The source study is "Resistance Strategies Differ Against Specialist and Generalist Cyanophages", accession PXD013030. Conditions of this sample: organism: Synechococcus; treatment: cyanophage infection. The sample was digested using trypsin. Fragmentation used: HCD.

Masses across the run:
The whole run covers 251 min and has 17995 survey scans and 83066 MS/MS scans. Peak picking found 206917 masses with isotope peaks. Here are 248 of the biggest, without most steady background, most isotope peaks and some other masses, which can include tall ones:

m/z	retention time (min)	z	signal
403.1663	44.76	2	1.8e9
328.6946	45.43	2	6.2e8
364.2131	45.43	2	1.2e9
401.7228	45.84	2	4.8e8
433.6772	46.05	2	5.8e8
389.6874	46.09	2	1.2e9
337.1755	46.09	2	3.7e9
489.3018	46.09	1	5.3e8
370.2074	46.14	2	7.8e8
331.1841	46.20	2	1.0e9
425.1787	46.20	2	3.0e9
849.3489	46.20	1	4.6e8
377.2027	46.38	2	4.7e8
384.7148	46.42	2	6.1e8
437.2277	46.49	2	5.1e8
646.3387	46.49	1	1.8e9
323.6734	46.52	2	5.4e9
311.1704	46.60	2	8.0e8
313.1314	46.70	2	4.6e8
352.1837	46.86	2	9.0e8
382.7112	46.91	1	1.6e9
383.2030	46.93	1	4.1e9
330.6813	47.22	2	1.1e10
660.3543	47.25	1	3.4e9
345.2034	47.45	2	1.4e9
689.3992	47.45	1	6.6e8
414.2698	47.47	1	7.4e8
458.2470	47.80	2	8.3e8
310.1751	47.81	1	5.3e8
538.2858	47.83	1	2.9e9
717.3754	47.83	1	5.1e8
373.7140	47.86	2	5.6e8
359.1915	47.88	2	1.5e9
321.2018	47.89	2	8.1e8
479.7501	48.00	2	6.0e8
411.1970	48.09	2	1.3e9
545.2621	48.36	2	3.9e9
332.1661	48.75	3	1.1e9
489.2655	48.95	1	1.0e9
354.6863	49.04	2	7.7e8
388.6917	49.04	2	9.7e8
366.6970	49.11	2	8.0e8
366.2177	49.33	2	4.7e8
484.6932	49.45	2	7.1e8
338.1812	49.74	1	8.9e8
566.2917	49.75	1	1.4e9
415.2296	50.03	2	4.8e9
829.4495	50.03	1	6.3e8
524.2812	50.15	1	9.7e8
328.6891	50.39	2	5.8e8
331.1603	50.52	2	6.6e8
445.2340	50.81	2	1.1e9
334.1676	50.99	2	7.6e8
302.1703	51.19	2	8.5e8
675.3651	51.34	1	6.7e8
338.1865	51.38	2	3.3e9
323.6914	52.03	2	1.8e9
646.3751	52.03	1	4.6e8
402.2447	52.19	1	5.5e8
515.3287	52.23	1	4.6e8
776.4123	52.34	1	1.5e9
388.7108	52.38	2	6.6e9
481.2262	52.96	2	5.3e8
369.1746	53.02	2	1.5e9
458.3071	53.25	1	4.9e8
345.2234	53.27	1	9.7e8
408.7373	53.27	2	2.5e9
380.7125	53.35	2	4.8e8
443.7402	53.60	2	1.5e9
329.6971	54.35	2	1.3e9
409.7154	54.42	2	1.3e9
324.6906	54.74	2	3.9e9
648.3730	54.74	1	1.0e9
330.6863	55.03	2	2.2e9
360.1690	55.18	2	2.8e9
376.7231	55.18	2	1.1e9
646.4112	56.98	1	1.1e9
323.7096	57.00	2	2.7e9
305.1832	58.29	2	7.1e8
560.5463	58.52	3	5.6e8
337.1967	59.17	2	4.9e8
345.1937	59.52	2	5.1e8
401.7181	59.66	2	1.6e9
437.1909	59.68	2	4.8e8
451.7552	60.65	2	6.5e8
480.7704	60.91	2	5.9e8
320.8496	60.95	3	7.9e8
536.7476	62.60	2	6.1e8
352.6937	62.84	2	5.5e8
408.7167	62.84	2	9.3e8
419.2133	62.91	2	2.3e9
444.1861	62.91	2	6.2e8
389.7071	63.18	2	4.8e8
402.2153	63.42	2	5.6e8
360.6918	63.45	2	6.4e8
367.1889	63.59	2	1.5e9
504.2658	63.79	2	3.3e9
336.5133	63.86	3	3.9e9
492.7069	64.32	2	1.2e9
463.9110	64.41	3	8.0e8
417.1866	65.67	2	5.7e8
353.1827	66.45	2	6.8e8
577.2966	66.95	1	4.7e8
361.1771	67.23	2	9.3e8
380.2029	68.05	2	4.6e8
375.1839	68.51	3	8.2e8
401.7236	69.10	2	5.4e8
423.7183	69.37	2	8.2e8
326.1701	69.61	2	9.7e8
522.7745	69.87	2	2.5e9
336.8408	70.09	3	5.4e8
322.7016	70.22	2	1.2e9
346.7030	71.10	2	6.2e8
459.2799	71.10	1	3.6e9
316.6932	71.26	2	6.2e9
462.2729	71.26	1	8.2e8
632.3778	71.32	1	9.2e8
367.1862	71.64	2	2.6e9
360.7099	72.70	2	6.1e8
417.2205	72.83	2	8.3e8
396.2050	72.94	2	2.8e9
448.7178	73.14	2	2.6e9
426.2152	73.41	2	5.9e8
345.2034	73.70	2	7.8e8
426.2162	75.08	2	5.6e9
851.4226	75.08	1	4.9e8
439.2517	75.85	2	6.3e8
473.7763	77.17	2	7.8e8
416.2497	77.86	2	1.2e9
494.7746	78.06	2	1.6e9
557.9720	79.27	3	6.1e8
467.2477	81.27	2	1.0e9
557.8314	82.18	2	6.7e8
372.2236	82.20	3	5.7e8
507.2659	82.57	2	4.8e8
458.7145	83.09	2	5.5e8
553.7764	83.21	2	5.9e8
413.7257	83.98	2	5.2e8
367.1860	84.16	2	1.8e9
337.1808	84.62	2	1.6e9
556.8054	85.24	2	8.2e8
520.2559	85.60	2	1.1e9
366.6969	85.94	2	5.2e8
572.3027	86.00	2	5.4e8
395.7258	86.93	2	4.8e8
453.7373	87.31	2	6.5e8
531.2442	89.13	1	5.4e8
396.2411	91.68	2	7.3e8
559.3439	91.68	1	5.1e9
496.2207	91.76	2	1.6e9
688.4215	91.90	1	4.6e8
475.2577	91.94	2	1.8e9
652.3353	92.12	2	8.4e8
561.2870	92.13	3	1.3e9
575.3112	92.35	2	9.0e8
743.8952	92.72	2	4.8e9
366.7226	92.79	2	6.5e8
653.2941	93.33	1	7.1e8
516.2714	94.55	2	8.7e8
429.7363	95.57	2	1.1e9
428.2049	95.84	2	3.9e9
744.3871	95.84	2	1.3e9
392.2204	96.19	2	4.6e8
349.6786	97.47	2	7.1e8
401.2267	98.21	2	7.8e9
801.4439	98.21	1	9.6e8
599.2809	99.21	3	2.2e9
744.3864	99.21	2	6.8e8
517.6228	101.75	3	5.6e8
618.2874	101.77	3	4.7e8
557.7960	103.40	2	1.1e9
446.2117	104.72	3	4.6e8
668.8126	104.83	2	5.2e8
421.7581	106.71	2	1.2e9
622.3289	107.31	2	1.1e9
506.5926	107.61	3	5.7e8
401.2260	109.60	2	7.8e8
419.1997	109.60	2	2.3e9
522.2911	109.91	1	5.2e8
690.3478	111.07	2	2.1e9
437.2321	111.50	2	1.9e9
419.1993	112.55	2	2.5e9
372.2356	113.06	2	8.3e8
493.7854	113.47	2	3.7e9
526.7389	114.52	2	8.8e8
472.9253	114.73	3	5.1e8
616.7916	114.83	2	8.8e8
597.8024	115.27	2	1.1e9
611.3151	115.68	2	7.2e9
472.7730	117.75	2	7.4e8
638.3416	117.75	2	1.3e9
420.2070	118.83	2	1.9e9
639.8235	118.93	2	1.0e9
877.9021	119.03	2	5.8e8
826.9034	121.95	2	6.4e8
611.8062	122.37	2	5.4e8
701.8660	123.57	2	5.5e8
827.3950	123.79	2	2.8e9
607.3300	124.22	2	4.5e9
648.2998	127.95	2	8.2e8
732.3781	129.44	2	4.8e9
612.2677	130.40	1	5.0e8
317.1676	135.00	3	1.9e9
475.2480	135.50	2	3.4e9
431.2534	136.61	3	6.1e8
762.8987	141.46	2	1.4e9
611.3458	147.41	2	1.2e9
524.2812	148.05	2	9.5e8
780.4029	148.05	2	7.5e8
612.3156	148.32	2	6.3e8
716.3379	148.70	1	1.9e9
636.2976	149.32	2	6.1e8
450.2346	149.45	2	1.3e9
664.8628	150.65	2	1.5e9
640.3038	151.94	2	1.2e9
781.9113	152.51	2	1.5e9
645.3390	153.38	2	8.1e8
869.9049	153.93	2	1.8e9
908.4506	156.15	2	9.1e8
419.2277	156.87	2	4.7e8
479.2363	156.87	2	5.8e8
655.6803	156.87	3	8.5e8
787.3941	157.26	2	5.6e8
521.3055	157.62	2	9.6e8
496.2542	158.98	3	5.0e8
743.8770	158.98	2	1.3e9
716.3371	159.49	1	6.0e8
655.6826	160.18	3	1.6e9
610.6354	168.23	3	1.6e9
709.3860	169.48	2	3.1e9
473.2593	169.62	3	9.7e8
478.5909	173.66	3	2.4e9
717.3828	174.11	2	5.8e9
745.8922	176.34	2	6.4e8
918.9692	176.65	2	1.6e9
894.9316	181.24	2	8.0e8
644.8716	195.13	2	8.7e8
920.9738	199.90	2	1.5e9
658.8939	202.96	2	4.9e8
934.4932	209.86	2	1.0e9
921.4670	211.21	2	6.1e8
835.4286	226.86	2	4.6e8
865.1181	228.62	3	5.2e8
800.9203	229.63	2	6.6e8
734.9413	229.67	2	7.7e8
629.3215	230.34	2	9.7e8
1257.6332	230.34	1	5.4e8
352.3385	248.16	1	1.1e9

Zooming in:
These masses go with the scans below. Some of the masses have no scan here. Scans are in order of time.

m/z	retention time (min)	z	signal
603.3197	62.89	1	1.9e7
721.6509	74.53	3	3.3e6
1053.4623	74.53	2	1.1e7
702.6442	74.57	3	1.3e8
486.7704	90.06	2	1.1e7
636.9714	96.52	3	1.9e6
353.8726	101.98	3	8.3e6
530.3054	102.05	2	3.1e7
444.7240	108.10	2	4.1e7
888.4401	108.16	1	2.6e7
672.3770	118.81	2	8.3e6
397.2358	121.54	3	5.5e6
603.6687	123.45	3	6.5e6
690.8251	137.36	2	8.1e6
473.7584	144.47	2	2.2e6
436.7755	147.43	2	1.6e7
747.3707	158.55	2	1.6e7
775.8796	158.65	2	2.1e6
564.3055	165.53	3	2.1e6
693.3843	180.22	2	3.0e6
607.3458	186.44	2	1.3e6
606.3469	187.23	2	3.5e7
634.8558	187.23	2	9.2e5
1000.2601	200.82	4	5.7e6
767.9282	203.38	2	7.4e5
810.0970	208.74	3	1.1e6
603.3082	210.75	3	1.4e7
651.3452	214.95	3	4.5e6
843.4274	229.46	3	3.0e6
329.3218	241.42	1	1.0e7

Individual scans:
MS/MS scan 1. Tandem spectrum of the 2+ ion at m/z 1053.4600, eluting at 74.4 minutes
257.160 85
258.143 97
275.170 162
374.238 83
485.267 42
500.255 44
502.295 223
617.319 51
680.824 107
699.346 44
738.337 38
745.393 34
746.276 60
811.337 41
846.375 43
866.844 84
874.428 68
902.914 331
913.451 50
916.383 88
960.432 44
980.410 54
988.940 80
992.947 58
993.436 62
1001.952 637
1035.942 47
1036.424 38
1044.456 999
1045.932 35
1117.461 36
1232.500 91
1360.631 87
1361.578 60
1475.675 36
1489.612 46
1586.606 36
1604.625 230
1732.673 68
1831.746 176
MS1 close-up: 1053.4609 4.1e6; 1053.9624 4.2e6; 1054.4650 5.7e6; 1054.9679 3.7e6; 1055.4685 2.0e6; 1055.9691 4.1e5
Peptide candidates:
#1 EGDLSEDQSRDEQDQVQK	99%
Explained peaks:
275.17: y2
374.24: y3
502.30: y4
617.32: y5
745.39: y6
874.43: y7
1360.63: y11
680.82: y11++
1475.68: y12
738.34: y12++
846.38: y14++
902.91: y15++
960.43: y16++
988.94: y17++
746.28: b7
1117.46: b10
1232.50: b11
1489.61: b13
1604.63: b14
1732.67: b15
866.84: b15++
1831.75: b16
916.38: b16++
980.41: b17++
257.16: y2-H2O
258.14: y2-NH3
485.27: y4-NH3
1586.61: b14-H2O
1044.46: prec-H2O++

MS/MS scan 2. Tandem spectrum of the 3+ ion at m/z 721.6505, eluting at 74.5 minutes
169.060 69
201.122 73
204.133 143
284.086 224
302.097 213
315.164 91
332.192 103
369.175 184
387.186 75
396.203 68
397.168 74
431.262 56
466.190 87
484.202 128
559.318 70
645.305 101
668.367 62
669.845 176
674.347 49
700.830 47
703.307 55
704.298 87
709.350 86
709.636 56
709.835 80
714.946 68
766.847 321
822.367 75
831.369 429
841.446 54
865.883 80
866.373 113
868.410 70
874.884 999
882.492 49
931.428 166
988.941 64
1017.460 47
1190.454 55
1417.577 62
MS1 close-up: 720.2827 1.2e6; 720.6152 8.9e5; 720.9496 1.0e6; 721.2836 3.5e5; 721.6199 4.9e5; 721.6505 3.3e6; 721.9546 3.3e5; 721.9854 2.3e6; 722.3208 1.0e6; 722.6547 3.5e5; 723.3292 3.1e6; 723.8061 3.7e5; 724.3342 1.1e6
Peptide candidates: no peptide assigned

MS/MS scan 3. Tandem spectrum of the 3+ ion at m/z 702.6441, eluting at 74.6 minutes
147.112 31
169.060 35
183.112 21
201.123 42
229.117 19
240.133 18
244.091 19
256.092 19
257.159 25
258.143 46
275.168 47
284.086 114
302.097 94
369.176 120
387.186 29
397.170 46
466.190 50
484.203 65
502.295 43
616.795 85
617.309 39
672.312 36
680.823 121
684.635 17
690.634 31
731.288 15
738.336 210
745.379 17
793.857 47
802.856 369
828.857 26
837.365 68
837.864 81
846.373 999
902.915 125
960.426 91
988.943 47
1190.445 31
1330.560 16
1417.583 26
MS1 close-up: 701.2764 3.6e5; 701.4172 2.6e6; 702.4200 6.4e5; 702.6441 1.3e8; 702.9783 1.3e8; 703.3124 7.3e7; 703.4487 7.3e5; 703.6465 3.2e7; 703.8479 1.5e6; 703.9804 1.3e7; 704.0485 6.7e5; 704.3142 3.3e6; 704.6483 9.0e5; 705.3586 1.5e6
The same neutral mass as scan 1, at another charge and at about the same time. The peaks in common include scan 1's y4, y6, y11++, y12++, y14++, y15++, y16++ and y17++.
Peptide candidates:
#1 EGDLSEDQSRDEQDQVQK	99%
Explained peaks:
147.11: y1
275.17: y2
502.30: y4
745.38: y6
616.80: y10++
680.82: y11++
738.34: y12++
802.86: y13++
846.37: y14++
902.92: y15++
960.43: y16++
988.94: y17++
302.10: b3
257.16: y2-H2O
258.14: y2-NH3
672.31: y11-NH3++
793.86: y13-H2O++
837.37: y14-H2O++
837.86: y14-NH3++
169.06: b2-H2O
284.09: b3-H2O
397.17: b4-H2O
484.20: b5-H2O
183.11: internal LS-H2O
201.12: internal LS
229.12: internal DL
244.09: internal DQ

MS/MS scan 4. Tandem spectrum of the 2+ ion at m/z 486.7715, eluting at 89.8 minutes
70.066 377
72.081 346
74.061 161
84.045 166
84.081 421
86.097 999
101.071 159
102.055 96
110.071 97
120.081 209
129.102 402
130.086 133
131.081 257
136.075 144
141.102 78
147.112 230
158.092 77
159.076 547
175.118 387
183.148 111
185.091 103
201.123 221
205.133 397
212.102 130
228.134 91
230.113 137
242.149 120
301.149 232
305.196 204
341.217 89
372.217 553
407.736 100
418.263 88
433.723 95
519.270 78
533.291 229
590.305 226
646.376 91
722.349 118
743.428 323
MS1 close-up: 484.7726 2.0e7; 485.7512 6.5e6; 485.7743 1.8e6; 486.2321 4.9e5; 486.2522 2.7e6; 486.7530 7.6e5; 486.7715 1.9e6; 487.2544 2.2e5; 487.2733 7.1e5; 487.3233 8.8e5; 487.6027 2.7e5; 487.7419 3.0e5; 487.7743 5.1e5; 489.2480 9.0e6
Peptide candidates:
#1 SAAPIN(+0.98)ASLK	99%
Explained peaks:
147.11: y1
418.26: y4
533.29: y5
646.38: y6
743.43: y7
372.22: y7++
407.74: y8++
159.08: b2
230.11: b3
129.10: y1-H2O
130.09: y1-NH3
212.10: b3-H2O
131.08: a2
201.12: internal SL
70.07: immonium P
84.08: immonium K-NH3
86.10: immonium L/I

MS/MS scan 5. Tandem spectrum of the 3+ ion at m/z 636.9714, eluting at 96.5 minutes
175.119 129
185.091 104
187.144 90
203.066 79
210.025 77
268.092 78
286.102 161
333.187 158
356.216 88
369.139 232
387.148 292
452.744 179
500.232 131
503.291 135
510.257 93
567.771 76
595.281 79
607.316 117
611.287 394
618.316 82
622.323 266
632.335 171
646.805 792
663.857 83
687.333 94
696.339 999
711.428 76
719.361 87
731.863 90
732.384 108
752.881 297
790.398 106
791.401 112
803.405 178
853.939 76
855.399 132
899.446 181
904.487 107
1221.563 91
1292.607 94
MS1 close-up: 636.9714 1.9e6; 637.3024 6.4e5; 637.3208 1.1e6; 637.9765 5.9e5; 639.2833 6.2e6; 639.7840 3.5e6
Peptide candidates:
#1 DSTTIVASDDSK(+57.02)EAVSAR	70%
Explained peaks:
175.12: y1
333.19: y3
503.29: y5
632.34: y6
904.49: y8
452.74: y8++
510.26: y9++
567.77: y10++
1221.56: y11
611.29: y11++
1292.61: y12
646.81: y12++
696.34: y13++
752.88: y14++
803.41: y15++
203.07: b2
687.33: y13-H2O++
286.10: b3-H2O
387.15: b4-H2O
500.23: b5-H2O

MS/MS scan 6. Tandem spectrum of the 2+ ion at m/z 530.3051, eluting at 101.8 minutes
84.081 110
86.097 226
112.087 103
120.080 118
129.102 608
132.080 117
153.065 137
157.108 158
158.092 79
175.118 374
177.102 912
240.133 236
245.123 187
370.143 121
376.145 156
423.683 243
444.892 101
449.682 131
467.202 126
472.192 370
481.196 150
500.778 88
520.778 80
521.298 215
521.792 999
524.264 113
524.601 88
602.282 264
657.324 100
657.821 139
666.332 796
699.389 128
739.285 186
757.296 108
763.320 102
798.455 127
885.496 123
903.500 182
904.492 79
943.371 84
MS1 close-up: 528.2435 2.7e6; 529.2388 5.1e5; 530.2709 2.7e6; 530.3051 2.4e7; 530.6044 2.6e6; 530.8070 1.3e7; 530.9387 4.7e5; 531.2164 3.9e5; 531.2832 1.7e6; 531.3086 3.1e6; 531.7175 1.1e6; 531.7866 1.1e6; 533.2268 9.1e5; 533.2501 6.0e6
Peptide candidates:
#1 RGPQLFVSR	99%
Explained peaks:
175.12: y1
903.50: y8
699.39: b6
798.46: b7
885.50: b8
157.11: y1-H2O
158.09: y1-NH3
245.12: y2-NH3
521.30: prec-H2O++
521.79: prec-NH3++
86.10: immonium L/I
112.09: immonium R-NH3
120.08: immonium F

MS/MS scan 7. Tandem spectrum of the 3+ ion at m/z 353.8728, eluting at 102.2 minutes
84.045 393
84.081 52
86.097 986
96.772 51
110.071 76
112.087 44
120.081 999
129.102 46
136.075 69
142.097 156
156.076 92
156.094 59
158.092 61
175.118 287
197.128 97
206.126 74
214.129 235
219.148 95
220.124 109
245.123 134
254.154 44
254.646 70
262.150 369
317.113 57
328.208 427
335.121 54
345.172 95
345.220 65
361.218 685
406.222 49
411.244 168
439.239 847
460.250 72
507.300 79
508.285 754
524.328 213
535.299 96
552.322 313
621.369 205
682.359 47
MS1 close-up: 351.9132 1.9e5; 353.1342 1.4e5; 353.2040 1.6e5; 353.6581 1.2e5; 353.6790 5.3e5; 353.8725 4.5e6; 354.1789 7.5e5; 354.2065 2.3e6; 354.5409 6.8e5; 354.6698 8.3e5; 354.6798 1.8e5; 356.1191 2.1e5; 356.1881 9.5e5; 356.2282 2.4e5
Peptide candidates:
#1 RGPQLFVSR	99%
Explained peaks:
175.12: y1
262.15: y2
361.22: y3
508.29: y4
254.65: y4++
621.37: y5
214.13: b2
156.09: b3++
439.24: b4
220.12: b4++
552.32: b5
158.09: y1-NH3
245.12: y2-NH3
535.30: b5-NH3
682.36: b6-NH3
411.24: a4
524.33: a5
84.05: immonium Q-NH3
86.10: immonium L/I
112.09: immonium R-NH3
120.08: immonium F

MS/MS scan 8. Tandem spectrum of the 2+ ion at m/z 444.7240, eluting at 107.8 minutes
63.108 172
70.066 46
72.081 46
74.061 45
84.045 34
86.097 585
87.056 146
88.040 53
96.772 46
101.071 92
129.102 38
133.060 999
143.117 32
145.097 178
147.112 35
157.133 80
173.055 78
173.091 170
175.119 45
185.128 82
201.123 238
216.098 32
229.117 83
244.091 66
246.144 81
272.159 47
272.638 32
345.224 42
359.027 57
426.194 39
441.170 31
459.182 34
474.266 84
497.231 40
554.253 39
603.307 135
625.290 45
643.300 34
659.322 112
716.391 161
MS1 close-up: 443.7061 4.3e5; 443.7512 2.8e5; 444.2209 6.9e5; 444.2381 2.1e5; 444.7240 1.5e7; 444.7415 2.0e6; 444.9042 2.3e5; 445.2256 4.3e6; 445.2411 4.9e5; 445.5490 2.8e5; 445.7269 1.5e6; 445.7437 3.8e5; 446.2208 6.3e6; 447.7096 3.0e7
Peptide candidates:
#1 DGAQSIALN	99%
Explained peaks:
133.06: y1
246.14: y2
716.39: y7
173.06: b2
244.09: b3
459.18: b5
643.30: b7
229.12: y2-NH3
441.17: b5-H2O
554.25: b6-H2O
625.29: b7-H2O
88.04: a1
216.10: a3
157.13: internal IA-CO
185.13: internal IA
201.12: internal SI
272.16: internal SIA
84.05: immonium Q-NH3
86.10: immonium L/I
87.06: immonium N
101.07: immonium Q

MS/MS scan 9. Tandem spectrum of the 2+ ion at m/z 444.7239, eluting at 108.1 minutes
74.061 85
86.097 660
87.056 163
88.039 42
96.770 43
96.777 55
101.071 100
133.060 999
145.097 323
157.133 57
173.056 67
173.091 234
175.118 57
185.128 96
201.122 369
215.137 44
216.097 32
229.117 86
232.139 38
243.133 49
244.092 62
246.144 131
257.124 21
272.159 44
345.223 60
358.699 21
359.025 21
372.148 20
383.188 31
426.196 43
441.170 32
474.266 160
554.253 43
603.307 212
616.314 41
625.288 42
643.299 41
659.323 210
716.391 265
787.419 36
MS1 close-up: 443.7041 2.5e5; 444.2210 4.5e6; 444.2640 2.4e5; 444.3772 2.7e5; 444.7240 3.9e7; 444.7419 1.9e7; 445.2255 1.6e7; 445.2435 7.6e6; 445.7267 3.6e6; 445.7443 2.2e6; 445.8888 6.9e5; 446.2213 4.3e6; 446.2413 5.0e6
Same precursor as scan 8 and at about the same time. Shared peaks include scan 8's b2, b3, b7, y1, y2 and y7.
Peptide candidates:
#1 DGAQSIALN	99%
Explained peaks:
133.06: y1
246.14: y2
716.39: y7
173.06: b2
244.09: b3
372.15: b4
643.30: b7
229.12: y2-NH3
441.17: b5-H2O
554.25: b6-H2O
625.29: b7-H2O
88.04: a1
216.10: a3
157.13: internal IA-CO
185.13: internal IA
201.12: internal SI
257.12: internal GAQ
272.16: internal SIA
86.10: immonium L/I
87.06: immonium N
101.07: immonium Q

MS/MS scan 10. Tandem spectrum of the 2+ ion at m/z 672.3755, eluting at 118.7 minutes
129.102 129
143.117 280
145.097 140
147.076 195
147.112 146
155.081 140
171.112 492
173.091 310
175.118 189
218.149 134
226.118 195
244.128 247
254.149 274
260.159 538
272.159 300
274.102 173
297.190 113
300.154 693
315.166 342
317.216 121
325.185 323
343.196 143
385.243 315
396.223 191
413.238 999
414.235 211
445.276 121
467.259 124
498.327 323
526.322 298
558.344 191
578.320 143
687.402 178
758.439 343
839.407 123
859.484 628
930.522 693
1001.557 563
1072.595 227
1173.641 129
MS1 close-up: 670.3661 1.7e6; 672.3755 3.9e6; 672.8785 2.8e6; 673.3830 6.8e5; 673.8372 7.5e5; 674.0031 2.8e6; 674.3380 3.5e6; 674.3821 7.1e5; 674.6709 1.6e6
Peptide candidates:
#1 VATAAATAELQVAK	90%
Explained peaks:
147.11: y1
218.15: y2
317.22: y3
445.28: y4
687.40: y6
758.44: y7
859.48: y8
930.52: y9
1001.56: y10
1072.60: y11
1173.64: y12
171.11: b2
272.16: b3
343.20: b4
414.24: b5
129.10: y1-H2O
578.32: y12-H2O++
254.15: b3-H2O
325.19: b4-H2O
396.22: b5-H2O
467.26: b6-H2O
143.12: a2
145.10: internal AT-CO
155.08: internal AT-H2O
173.09: internal AT
226.12: internal ATA-H2O
244.13: internal ATA
315.17: internal ATAA

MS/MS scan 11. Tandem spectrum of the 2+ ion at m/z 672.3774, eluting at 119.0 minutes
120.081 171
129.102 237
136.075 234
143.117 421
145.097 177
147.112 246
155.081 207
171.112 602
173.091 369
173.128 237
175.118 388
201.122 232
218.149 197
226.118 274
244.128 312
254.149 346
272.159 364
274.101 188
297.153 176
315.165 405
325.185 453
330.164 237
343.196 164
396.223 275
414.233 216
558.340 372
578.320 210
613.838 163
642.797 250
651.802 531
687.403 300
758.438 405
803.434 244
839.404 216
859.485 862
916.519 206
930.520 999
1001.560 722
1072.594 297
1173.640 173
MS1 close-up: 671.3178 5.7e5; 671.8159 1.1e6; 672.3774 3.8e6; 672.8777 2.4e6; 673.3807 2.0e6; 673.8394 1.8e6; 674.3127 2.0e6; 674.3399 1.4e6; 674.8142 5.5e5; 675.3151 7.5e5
The same precursor as scan 10 and at about the same time. The peaks in common include scan 10's y2, y6, y7, y8, y9, y10, y11 and y12.
Peptide candidates:
#1 VATAAATAELQVAK	99%
Explained peaks:
147.11: y1
218.15: y2
687.40: y6
758.44: y7
859.49: y8
930.52: y9
1001.56: y10
1072.59: y11
1173.64: y12
171.11: b2
272.16: b3
343.20: b4
414.23: b5
129.10: y1-H2O
201.12: y2-NH3
578.32: y12-H2O++
613.84: y13-H2O++
254.15: b3-H2O
325.19: b4-H2O
396.22: b5-H2O
143.12: a2
145.10: internal AT-CO
155.08: internal AT-H2O
173.09: internal AT
226.12: internal ATA-H2O
244.13: internal ATA
315.17: internal ATAA

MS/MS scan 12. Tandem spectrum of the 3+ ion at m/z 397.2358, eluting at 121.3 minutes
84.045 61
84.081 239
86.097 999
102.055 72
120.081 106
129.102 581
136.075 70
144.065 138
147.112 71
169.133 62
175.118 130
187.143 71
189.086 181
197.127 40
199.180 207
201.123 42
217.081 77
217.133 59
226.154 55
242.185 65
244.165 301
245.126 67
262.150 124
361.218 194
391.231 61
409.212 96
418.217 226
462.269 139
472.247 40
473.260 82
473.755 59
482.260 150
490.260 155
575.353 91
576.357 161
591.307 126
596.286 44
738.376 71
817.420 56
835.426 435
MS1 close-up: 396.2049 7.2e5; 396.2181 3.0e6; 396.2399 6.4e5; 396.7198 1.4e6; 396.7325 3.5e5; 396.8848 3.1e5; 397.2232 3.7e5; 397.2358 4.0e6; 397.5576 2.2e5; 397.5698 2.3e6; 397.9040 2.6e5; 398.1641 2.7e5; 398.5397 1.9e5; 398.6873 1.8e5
Peptide candidates:
#1 LLKPFTEVSR	99%
Explained peaks:
175.12: y1
262.15: y2
361.22: y3
490.26: y4
591.31: y5
738.38: y6
835.43: y7
418.22: y7++
482.26: y8++
245.13: y2-NH3
472.25: y4-H2O
817.42: y7-H2O
409.21: y7-H2O++
473.26: y8-H2O++
473.76: y8-NH3++
169.13: b3-H2O++
199.18: a2
391.23: prec-H2O+++
226.15: internal KP
242.19: internal LK
84.05: immonium E-H2O
84.08: immonium K-NH3
86.10: immonium L/I
102.06: immonium E
120.08: immonium F

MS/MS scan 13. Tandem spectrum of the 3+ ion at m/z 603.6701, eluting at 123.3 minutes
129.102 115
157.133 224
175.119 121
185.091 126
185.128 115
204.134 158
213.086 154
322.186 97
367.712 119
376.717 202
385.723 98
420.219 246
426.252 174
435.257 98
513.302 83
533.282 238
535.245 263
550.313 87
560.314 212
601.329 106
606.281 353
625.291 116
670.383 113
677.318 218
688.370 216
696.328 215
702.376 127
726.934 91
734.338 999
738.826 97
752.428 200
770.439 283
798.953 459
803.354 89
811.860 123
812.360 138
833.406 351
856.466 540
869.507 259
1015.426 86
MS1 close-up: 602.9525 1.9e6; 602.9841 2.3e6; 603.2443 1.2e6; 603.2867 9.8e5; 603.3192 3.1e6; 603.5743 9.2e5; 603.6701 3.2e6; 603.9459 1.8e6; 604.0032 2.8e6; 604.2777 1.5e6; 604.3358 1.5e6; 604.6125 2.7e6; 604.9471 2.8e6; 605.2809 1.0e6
Peptide candidates:
#1 PDGSIARPTVLTGPSGVGK	90%
Explained peaks:
204.13: y2
601.33: y7
702.38: y8
670.38: y14++
726.93: y15++
770.44: y16++
798.95: y17++
856.47: y18++
213.09: b2
129.10: y1-H2O
185.09: a2

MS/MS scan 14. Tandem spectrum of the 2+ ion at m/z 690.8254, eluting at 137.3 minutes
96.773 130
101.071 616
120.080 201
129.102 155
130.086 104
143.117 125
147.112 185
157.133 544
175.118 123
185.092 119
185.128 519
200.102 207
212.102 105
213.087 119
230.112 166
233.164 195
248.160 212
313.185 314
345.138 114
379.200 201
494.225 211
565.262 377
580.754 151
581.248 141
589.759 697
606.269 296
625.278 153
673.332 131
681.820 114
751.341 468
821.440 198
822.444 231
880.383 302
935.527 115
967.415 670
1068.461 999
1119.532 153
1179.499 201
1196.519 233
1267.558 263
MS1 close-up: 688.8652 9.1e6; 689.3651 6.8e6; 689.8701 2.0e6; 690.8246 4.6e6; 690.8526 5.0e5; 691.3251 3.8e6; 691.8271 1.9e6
Peptide candidates:
#1 IAQTSEWADMTK	99%
Explained peaks:
147.11: y1
248.16: y2
379.20: y3
494.23: y4
565.26: y5
751.34: y6
880.38: y7
967.42: y8
1068.46: y9
1196.52: y10
1267.56: y11
185.13: b2
313.19: b3
129.10: y1-H2O
130.09: y1-NH3
1179.50: y10-NH3
589.76: y10-H2O++
625.28: y11-H2O++
157.13: a2
681.82: prec-H2O++
200.10: internal AQ
212.10: internal QT-H2O
230.11: internal QT
101.07: immonium Q

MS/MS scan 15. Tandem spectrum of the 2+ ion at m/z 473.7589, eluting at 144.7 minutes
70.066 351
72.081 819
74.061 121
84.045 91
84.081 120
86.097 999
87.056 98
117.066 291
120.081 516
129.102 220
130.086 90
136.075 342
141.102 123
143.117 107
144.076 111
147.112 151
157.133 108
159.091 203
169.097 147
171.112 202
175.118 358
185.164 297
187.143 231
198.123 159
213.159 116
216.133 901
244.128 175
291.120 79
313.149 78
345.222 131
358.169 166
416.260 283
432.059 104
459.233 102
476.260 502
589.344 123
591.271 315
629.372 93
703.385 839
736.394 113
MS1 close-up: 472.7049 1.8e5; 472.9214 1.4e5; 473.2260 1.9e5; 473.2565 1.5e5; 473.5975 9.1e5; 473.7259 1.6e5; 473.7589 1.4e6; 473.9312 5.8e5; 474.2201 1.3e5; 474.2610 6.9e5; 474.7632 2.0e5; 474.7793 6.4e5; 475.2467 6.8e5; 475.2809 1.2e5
Peptide candidates:
#1 (+57.02)-SVNLPGFR	60%
Explained peaks:
175.12: y1
476.26: y4
589.34: y5
703.39: y6
244.13: b2
358.17: b3
459.23: y4-NH3
117.07: a1
216.13: a2
70.07: immonium P
72.08: immonium V
86.10: immonium L/I
87.06: immonium N
120.08: immonium F

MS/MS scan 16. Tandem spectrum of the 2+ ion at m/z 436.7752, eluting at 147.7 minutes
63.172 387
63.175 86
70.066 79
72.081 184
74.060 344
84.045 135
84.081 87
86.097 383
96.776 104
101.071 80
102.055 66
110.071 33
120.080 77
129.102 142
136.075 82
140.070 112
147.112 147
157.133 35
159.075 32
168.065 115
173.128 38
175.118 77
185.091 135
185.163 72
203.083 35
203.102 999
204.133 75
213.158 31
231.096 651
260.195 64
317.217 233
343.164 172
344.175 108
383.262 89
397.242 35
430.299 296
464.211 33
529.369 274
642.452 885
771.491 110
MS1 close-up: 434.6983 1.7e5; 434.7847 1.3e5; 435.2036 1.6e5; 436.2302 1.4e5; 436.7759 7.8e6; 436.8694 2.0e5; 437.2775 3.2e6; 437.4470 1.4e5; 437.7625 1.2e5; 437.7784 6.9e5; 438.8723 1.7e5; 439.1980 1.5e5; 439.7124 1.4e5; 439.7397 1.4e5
Peptide candidates:
#1 TELVLGLK	99%
Explained peaks:
147.11: y1
260.20: y2
317.22: y3
430.30: y4
529.37: y5
642.45: y6
771.49: y7
231.10: b2
129.10: y1-H2O
74.06: a1
203.10: a2
185.16: internal LV-CO
213.16: internal LV
383.26: internal LVLG
72.08: immonium V
84.05: immonium E-H2O
84.08: immonium K-NH3
86.10: immonium L/I
102.06: immonium E

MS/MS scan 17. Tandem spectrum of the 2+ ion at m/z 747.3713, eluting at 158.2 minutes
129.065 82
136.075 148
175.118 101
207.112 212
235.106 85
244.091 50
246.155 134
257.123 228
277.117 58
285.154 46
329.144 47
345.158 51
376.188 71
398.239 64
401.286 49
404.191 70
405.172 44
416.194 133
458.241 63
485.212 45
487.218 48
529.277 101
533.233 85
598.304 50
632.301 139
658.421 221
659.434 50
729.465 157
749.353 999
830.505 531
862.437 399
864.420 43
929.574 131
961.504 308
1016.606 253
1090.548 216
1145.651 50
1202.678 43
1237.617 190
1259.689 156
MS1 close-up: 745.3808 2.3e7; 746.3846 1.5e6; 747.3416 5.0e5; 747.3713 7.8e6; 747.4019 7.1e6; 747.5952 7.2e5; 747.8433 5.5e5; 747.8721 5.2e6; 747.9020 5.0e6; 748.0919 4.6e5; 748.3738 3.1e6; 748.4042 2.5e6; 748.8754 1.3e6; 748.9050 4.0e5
Peptide candidates:
#1 GAQFEVIPYQDAR	99%
Explained peaks:
175.12: y1
246.16: y2
749.35: y6
862.44: y7
961.50: y8
1090.55: y9
1237.62: y10
129.07: b2
257.12: b3
404.19: b4
533.23: b5
632.30: b6
244.09: internal QD
277.12: internal FE
376.19: internal FEV
405.17: internal QFE
136.08: immonium Y
Probable co-eluting peptide: AYGGESVTAGSILIR/2 at m/z 747.40, with b2 235.11, y3 401.29, y6 658.42, y8 830.51, y9 929.57, y10 1016.61, y11 1145.65, y13 1259.69

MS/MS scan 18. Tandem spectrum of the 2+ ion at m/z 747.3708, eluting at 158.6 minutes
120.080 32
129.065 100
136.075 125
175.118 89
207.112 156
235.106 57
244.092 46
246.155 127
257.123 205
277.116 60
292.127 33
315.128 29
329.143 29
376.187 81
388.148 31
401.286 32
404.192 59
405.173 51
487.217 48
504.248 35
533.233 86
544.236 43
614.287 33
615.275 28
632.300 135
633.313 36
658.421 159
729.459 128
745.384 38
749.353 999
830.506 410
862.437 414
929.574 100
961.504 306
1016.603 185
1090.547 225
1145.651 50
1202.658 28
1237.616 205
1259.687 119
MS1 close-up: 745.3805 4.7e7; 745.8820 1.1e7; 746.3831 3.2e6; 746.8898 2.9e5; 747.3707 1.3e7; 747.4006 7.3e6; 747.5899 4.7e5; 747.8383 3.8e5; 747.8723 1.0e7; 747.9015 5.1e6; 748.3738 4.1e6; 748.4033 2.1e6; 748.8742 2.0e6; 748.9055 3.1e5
Same precursor as scan 17 and at about the same time. The peaks in common include scan 17's b6, y1, y2, y6, y7, y8, y9 and y10.
Peptide candidates:
#1 GAQFEVIPYQDAR	99%
Explained peaks:
175.12: y1
246.16: y2
749.35: y6
862.44: y7
961.50: y8
1090.55: y9
1237.62: y10
129.07: b2
257.12: b3
404.19: b4
533.23: b5
632.30: b6
745.38: b7
614.29: b6-H2O
615.28: b6-NH3
244.09: internal QD
277.12: internal FE
315.13: internal QDA
376.19: internal FEV
405.17: internal QFE
120.08: immonium F
136.08: immonium Y
Probable co-eluting peptide: AYGGESVTAGSILIR/2 at m/z 747.40, with b2 235.11, b3 292.13, y3 401.29, y6 658.42, y7 729.46, y8 830.51, y9 929.57, y10 1016.60, y11 1145.65, y13 1259.69

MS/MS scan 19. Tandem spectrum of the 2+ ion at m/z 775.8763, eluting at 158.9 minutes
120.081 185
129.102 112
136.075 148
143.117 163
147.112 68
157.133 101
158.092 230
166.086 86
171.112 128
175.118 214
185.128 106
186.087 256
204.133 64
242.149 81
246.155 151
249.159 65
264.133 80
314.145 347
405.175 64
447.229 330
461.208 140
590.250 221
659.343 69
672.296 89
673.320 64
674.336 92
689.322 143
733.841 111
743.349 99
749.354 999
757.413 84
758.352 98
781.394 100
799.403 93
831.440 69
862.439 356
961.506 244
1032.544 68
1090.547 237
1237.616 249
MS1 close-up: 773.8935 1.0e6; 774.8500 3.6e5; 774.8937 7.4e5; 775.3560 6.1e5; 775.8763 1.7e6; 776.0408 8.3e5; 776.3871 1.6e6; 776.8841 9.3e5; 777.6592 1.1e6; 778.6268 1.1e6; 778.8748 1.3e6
Peptide candidates:
#1 (+57.02)-GAQFEVIPYQDAR	40%
Explained peaks:
175.12: y1
246.16: y2
749.35: y6
862.44: y7
961.51: y8
1090.55: y9
1237.62: y10
186.09: b2
314.15: b3
461.21: b4
590.25: b5
689.32: b6
674.34: y11-H2O++
672.30: b6-NH3
158.09: a2
405.18: internal QFE
120.08: immonium F
136.08: immonium Y

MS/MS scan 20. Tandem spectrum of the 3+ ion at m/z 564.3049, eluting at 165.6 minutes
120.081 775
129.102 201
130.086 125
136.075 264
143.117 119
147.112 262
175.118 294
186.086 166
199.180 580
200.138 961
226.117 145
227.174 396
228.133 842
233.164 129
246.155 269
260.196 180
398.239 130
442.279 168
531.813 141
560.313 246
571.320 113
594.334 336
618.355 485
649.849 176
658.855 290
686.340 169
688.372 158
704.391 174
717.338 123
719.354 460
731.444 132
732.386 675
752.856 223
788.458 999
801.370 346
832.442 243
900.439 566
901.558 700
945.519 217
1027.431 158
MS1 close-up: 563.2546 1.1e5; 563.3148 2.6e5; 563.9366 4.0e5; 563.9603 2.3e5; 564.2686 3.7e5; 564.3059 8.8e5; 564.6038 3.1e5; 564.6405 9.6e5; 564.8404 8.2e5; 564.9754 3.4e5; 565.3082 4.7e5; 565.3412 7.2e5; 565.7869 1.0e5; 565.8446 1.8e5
Peptide candidates:
#1 GGLFEGK(+57.02)LLSQDEIK	70%
Explained peaks:
147.11: y1
260.20: y2
719.35: y6
832.44: y7
945.52: y8
658.86: y11++
732.39: y12++
228.13: b3
129.10: y1-H2O
130.09: y1-NH3
649.85: y11-H2O++
200.14: a3
199.18: internal LL-CO
227.17: internal LL
120.08: immonium F

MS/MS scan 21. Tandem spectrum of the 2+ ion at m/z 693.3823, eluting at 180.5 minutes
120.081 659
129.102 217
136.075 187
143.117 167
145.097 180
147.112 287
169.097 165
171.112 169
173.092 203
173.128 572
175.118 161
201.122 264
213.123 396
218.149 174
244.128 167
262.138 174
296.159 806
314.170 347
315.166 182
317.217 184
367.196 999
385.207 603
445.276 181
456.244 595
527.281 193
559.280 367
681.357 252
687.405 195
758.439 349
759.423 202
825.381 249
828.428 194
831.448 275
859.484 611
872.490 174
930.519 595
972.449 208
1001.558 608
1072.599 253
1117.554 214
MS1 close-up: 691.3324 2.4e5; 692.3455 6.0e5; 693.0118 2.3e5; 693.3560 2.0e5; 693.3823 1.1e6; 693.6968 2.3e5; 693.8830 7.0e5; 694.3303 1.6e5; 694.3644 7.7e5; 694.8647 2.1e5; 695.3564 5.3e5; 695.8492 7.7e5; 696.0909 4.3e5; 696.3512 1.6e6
Against scan 11, this peptide measures about 42.01 Da heavier. Recurring here: that scan's y1, y2, y6, y7, y8, y9, y10 and y11. Shifted by that mass: scan 11's b2 to 213.12, b3 to 314.17, b4 to 385.21, b5 to 456.24.
Peptide candidates:
#1 (+42.01)-VATAAATAELQVAK	99%
Explained peaks:
147.11: y1
218.15: y2
317.22: y3
445.28: y4
687.41: y6
758.44: y7
859.48: y8
930.52: y9
1001.56: y10
1072.60: y11
213.12: b2
314.17: b3
385.21: b4
456.24: b5
527.28: b6
129.10: y1-H2O
201.12: y2-NH3
296.16: b3-H2O
367.20: b4-H2O
681.36: b8-H2O
143.12: internal VA-CO
145.10: internal AT-CO
171.11: internal VA
173.09: internal AT
244.13: internal ATA
315.17: internal ATAA

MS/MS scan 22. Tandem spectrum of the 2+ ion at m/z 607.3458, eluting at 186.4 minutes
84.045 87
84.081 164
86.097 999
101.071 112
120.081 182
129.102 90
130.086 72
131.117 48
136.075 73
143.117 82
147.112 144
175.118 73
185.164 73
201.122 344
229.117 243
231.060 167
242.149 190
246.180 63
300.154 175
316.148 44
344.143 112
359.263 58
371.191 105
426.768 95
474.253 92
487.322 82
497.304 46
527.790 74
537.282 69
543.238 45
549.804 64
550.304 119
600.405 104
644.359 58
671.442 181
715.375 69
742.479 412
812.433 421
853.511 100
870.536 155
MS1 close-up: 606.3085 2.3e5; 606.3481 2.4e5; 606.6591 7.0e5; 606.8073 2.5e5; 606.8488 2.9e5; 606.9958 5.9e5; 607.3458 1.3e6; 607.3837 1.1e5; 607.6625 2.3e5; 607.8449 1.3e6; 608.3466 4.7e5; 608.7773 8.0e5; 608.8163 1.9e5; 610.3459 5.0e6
Peptide candidates:
#1 DDLQAAIQLVK	90%
Explained peaks:
147.11: y1
246.18: y2
359.26: y3
487.32: y4
600.41: y5
671.44: y6
742.48: y7
870.54: y8
231.06: b2
344.14: b3
543.24: b5
129.10: y1-H2O
130.09: y1-NH3
853.51: y8-NH3
316.15: a3
201.12: internal DL-CO
229.12: internal DL
242.15: internal LQ
84.05: immonium Q-NH3
84.08: immonium K-NH3
86.10: immonium L/I
101.07: immonium Q

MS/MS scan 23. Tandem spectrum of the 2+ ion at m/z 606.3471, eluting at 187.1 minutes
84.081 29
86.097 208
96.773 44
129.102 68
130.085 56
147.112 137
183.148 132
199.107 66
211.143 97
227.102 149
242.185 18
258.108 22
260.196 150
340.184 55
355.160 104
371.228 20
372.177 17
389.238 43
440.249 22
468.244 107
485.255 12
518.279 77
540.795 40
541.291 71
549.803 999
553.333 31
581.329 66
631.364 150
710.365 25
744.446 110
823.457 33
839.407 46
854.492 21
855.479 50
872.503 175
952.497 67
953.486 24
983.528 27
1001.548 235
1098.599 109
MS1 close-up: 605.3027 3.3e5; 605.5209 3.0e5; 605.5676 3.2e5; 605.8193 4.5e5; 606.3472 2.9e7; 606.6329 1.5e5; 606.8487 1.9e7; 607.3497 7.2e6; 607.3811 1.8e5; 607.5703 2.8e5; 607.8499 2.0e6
Peptide candidates:
#1 LPEQILEELK	99%
Explained peaks:
147.11: y1
260.20: y2
389.24: y3
518.28: y4
631.36: y5
744.45: y6
872.50: y7
1001.55: y8
1098.60: y9
549.80: y9++
211.14: b2
340.18: b3
468.24: b4
581.33: b5
823.46: b7
952.50: b8
129.10: y1-H2O
130.09: y1-NH3
242.19: y2-H2O
371.23: y3-H2O
854.49: y7-H2O
855.48: y7-NH3
983.53: y8-H2O
540.80: y9-H2O++
541.29: y9-NH3++
183.15: a2
440.25: a4
553.33: a5
199.11: internal PE-CO
227.10: internal PE
258.11: internal EQ
355.16: internal PEQ
372.18: internal LEE
710.37: internal PEQILE
84.08: immonium K-NH3
86.10: immonium L/I

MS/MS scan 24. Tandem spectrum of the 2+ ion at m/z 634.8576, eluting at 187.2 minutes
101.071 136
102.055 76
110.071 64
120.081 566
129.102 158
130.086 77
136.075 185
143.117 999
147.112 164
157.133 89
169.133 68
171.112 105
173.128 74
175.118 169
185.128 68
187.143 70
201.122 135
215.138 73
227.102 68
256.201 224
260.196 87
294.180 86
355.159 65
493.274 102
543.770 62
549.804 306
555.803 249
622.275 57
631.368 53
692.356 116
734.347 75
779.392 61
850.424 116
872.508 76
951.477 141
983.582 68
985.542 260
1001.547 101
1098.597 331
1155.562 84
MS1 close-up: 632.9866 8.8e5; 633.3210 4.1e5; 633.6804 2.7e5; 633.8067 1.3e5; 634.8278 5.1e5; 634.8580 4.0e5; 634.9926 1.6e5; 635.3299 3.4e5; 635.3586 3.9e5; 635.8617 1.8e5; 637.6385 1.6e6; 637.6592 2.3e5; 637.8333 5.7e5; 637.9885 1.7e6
Relative to scan 23, this peptide measures about 57.02 Da heavier. Shared peaks include scan 23's y1, y2, y5, y7, y8, y9 and y9++.
Peptide candidates:
#1 (+57.02)-LPEQILEELK	90%
Explained peaks:
147.11: y1
260.20: y2
631.37: y5
872.51: y7
1001.55: y8
1098.60: y9
549.80: y9++
171.11: b1
129.10: y1-H2O
130.09: y1-NH3
143.12: a1
355.16: internal PEQ
101.07: immonium Q
102.06: immonium E

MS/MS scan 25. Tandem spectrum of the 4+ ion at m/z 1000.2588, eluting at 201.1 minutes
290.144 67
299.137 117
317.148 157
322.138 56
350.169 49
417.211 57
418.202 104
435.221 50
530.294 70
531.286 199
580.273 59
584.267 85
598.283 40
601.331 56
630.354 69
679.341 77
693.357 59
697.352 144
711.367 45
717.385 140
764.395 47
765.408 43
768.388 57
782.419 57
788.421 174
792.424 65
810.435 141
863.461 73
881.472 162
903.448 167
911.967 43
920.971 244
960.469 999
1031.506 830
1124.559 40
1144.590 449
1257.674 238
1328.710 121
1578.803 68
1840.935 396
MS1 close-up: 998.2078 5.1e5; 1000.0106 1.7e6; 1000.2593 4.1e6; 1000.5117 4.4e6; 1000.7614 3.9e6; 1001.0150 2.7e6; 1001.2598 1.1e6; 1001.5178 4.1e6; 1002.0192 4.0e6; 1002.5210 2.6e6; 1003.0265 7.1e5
Peptide candidates: unidentified

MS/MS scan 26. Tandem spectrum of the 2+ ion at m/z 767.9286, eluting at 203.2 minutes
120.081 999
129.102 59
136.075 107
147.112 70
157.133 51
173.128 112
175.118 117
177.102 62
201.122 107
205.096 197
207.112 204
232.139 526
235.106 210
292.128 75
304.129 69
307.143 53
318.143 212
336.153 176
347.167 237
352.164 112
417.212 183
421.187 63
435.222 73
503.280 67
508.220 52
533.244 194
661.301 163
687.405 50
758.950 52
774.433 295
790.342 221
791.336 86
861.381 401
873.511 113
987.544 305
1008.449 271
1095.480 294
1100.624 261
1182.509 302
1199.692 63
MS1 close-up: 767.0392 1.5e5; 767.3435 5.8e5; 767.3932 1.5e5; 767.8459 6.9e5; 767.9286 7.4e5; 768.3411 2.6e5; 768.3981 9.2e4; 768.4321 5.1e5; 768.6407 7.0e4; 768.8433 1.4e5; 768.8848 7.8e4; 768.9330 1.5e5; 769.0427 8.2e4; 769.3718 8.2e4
Peptide candidates:
#1 SFTVLNVSALNEIK	99%
Explained peaks:
147.11: y1
503.28: y4
687.41: y6
774.43: y7
873.51: y8
987.54: y9
1100.62: y10
1199.69: y11
235.11: b2
336.15: b3
435.22: b4
129.10: y1-H2O
318.14: b3-H2O
417.21: b4-H2O
207.11: a2
173.13: internal TV-CO
201.12: internal TV
120.08: immonium F

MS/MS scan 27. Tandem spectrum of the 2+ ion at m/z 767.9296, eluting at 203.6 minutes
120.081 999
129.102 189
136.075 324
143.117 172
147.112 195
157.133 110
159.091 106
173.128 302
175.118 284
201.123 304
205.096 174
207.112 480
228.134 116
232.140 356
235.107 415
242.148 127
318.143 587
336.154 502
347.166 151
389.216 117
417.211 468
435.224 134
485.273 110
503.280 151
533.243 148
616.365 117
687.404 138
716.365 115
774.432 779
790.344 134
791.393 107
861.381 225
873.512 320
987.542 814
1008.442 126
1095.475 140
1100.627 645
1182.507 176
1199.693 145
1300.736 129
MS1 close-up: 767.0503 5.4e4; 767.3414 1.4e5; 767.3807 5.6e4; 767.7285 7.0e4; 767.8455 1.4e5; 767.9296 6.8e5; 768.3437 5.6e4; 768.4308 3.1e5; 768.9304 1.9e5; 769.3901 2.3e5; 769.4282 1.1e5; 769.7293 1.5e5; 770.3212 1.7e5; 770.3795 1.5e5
The same precursor as scan 26 and at about the same time. The peaks in common include that scan's b4, y1, y4, y6, y7, y9, y10 and y11.
Peptide candidates:
#1 SFTVLNVSALNEIK	99%
Explained peaks:
147.11: y1
503.28: y4
616.37: y5
687.40: y6
774.43: y7
987.54: y9
1100.63: y10
1199.69: y11
1300.74: y12
235.11: b2
336.15: b3
435.22: b4
129.10: y1-H2O
485.27: y4-H2O
318.14: b3-H2O
417.21: b4-H2O
207.11: a2
173.13: internal TV-CO
201.12: internal TV
228.13: internal LN
120.08: immonium F

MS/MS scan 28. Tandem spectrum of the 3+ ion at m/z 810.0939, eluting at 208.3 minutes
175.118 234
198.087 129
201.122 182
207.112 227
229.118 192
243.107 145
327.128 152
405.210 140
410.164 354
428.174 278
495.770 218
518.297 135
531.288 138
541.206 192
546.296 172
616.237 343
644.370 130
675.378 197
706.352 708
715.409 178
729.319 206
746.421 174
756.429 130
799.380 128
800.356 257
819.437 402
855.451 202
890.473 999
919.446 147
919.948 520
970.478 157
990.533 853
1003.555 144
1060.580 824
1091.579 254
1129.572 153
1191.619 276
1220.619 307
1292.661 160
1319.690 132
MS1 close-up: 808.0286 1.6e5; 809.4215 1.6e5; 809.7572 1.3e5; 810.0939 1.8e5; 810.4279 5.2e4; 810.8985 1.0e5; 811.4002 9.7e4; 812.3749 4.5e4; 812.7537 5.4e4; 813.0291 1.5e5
Peptide candidates:
#1 NLKDGVVEIQAEGDELALNELR with an M+3 precursor	90%
Explained peaks:
175.12: y1
531.29: y4
644.37: y5
715.41: y6
1129.57: y10
855.45: b8
799.38: b15++

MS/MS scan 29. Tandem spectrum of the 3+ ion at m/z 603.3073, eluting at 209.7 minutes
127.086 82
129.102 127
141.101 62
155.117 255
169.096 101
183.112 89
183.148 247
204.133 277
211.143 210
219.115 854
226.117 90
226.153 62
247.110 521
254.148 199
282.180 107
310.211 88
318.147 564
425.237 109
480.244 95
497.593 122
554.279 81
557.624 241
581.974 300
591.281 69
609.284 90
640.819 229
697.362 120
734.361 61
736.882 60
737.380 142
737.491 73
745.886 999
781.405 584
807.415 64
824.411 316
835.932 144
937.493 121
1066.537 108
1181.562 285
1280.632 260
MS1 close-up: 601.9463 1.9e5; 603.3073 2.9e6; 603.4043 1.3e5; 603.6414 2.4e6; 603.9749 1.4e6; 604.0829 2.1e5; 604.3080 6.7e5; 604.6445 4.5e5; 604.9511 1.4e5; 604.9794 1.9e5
Peptide candidates: unknown

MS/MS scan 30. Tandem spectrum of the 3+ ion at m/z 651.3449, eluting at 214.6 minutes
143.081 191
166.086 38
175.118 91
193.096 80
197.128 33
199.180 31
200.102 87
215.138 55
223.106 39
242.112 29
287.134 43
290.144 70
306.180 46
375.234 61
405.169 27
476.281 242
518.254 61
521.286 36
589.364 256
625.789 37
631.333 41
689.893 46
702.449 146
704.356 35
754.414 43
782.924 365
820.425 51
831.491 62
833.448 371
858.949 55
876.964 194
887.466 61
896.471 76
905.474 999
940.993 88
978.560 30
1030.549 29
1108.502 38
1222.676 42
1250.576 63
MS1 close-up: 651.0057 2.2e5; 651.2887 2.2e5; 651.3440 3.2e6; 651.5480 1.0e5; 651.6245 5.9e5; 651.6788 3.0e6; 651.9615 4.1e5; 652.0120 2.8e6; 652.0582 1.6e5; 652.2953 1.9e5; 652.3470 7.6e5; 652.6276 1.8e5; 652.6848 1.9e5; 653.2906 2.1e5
Peptide candidates:
#1 AAGSTGERPFFEIITSIR	99%
Explained peaks:
175.12: y1
375.23: y3
476.28: y4
589.36: y5
702.45: y6
831.49: y7
978.56: y8
1222.68: y10
689.89: y11++
754.41: y12++
782.92: y13++
833.45: y14++
876.96: y15++
905.47: y16++
940.99: y17++
143.08: b2
200.10: b3
287.13: b4
1250.58: b12
625.79: b12++
896.47: y16-H2O++
197.13: internal IT-H2O
215.14: internal IT

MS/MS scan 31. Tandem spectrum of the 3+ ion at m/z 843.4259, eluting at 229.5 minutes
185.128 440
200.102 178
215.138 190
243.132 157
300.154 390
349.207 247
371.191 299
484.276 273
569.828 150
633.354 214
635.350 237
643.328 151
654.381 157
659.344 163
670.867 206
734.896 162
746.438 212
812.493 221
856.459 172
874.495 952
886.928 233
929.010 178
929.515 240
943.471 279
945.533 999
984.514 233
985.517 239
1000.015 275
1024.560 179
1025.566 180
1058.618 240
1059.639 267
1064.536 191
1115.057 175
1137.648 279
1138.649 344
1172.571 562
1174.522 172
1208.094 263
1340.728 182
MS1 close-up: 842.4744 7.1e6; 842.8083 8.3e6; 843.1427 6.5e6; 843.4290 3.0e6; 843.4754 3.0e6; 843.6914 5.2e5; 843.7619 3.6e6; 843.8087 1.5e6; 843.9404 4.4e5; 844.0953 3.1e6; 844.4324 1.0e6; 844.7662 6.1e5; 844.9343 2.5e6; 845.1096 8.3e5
Peptide candidates:
#1 LADTELILEVEKDFTTYGDEVK	90%
Explained peaks:
1174.52: y10
886.93: y15++
943.47: y16++
1000.02: y17++
1064.54: y18++
1115.06: y19++
1172.57: y20++
1208.09: y21++
185.13: b2
300.15: b3
643.33: b6
Probable co-eluting peptide: AIGELPSKEVLMAQIAGAINAVTTK/3 at m/z 842.47, with y3 349.21, b4 371.19, b5 484.28, y6 633.35, y7 746.44, y9 874.50, y10 945.53, b10 1024.56, y11 1058.62, b11 1137.65

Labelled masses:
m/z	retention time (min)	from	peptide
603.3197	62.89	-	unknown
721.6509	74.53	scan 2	unknown
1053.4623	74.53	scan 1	EGDLSEDQSRDEQDQVQK
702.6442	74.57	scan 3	EGDLSEDQSRDEQDQVQK
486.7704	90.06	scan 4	SAAPIN(+0.98)ASLK
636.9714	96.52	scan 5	DSTTIVASDDSK(+57.02)EAVSAR (uncertain)
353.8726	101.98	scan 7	RGPQLFVSR
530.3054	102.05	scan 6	RGPQLFVSR
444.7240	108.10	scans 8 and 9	DGAQSIALN
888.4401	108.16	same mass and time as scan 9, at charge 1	DGAQSIALN
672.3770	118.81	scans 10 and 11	VATAAATAELQVAK
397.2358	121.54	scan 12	LLKPFTEVSR
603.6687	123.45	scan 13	PDGSIARPTVLTGPSGVGK
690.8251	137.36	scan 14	IAQTSEWADMTK
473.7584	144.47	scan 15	(+57.02)-SVNLPGFR (uncertain)
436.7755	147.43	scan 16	TELVLGLK
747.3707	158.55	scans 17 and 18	GAQFEVIPYQDAR
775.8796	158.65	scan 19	(+57.02)-GAQFEVIPYQDAR (only a guess)
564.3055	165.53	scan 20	GGLFEGK(+57.02)LLSQDEIK (uncertain)
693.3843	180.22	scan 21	(+42.01)-VATAAATAELQVAK
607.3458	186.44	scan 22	DDLQAAIQLVK
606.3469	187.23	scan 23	LPEQILEELK
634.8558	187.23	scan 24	(+57.02)-LPEQILEELK
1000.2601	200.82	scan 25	unknown
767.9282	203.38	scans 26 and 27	SFTVLNVSALNEIK
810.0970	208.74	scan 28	NLKDGVVEIQAEGDELALNELR with an M+3 precursor
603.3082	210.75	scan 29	unknown
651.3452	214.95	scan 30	AAGSTGERPFFEIITSIR
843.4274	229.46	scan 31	LADTELILEVEKDFTTYGDEVK
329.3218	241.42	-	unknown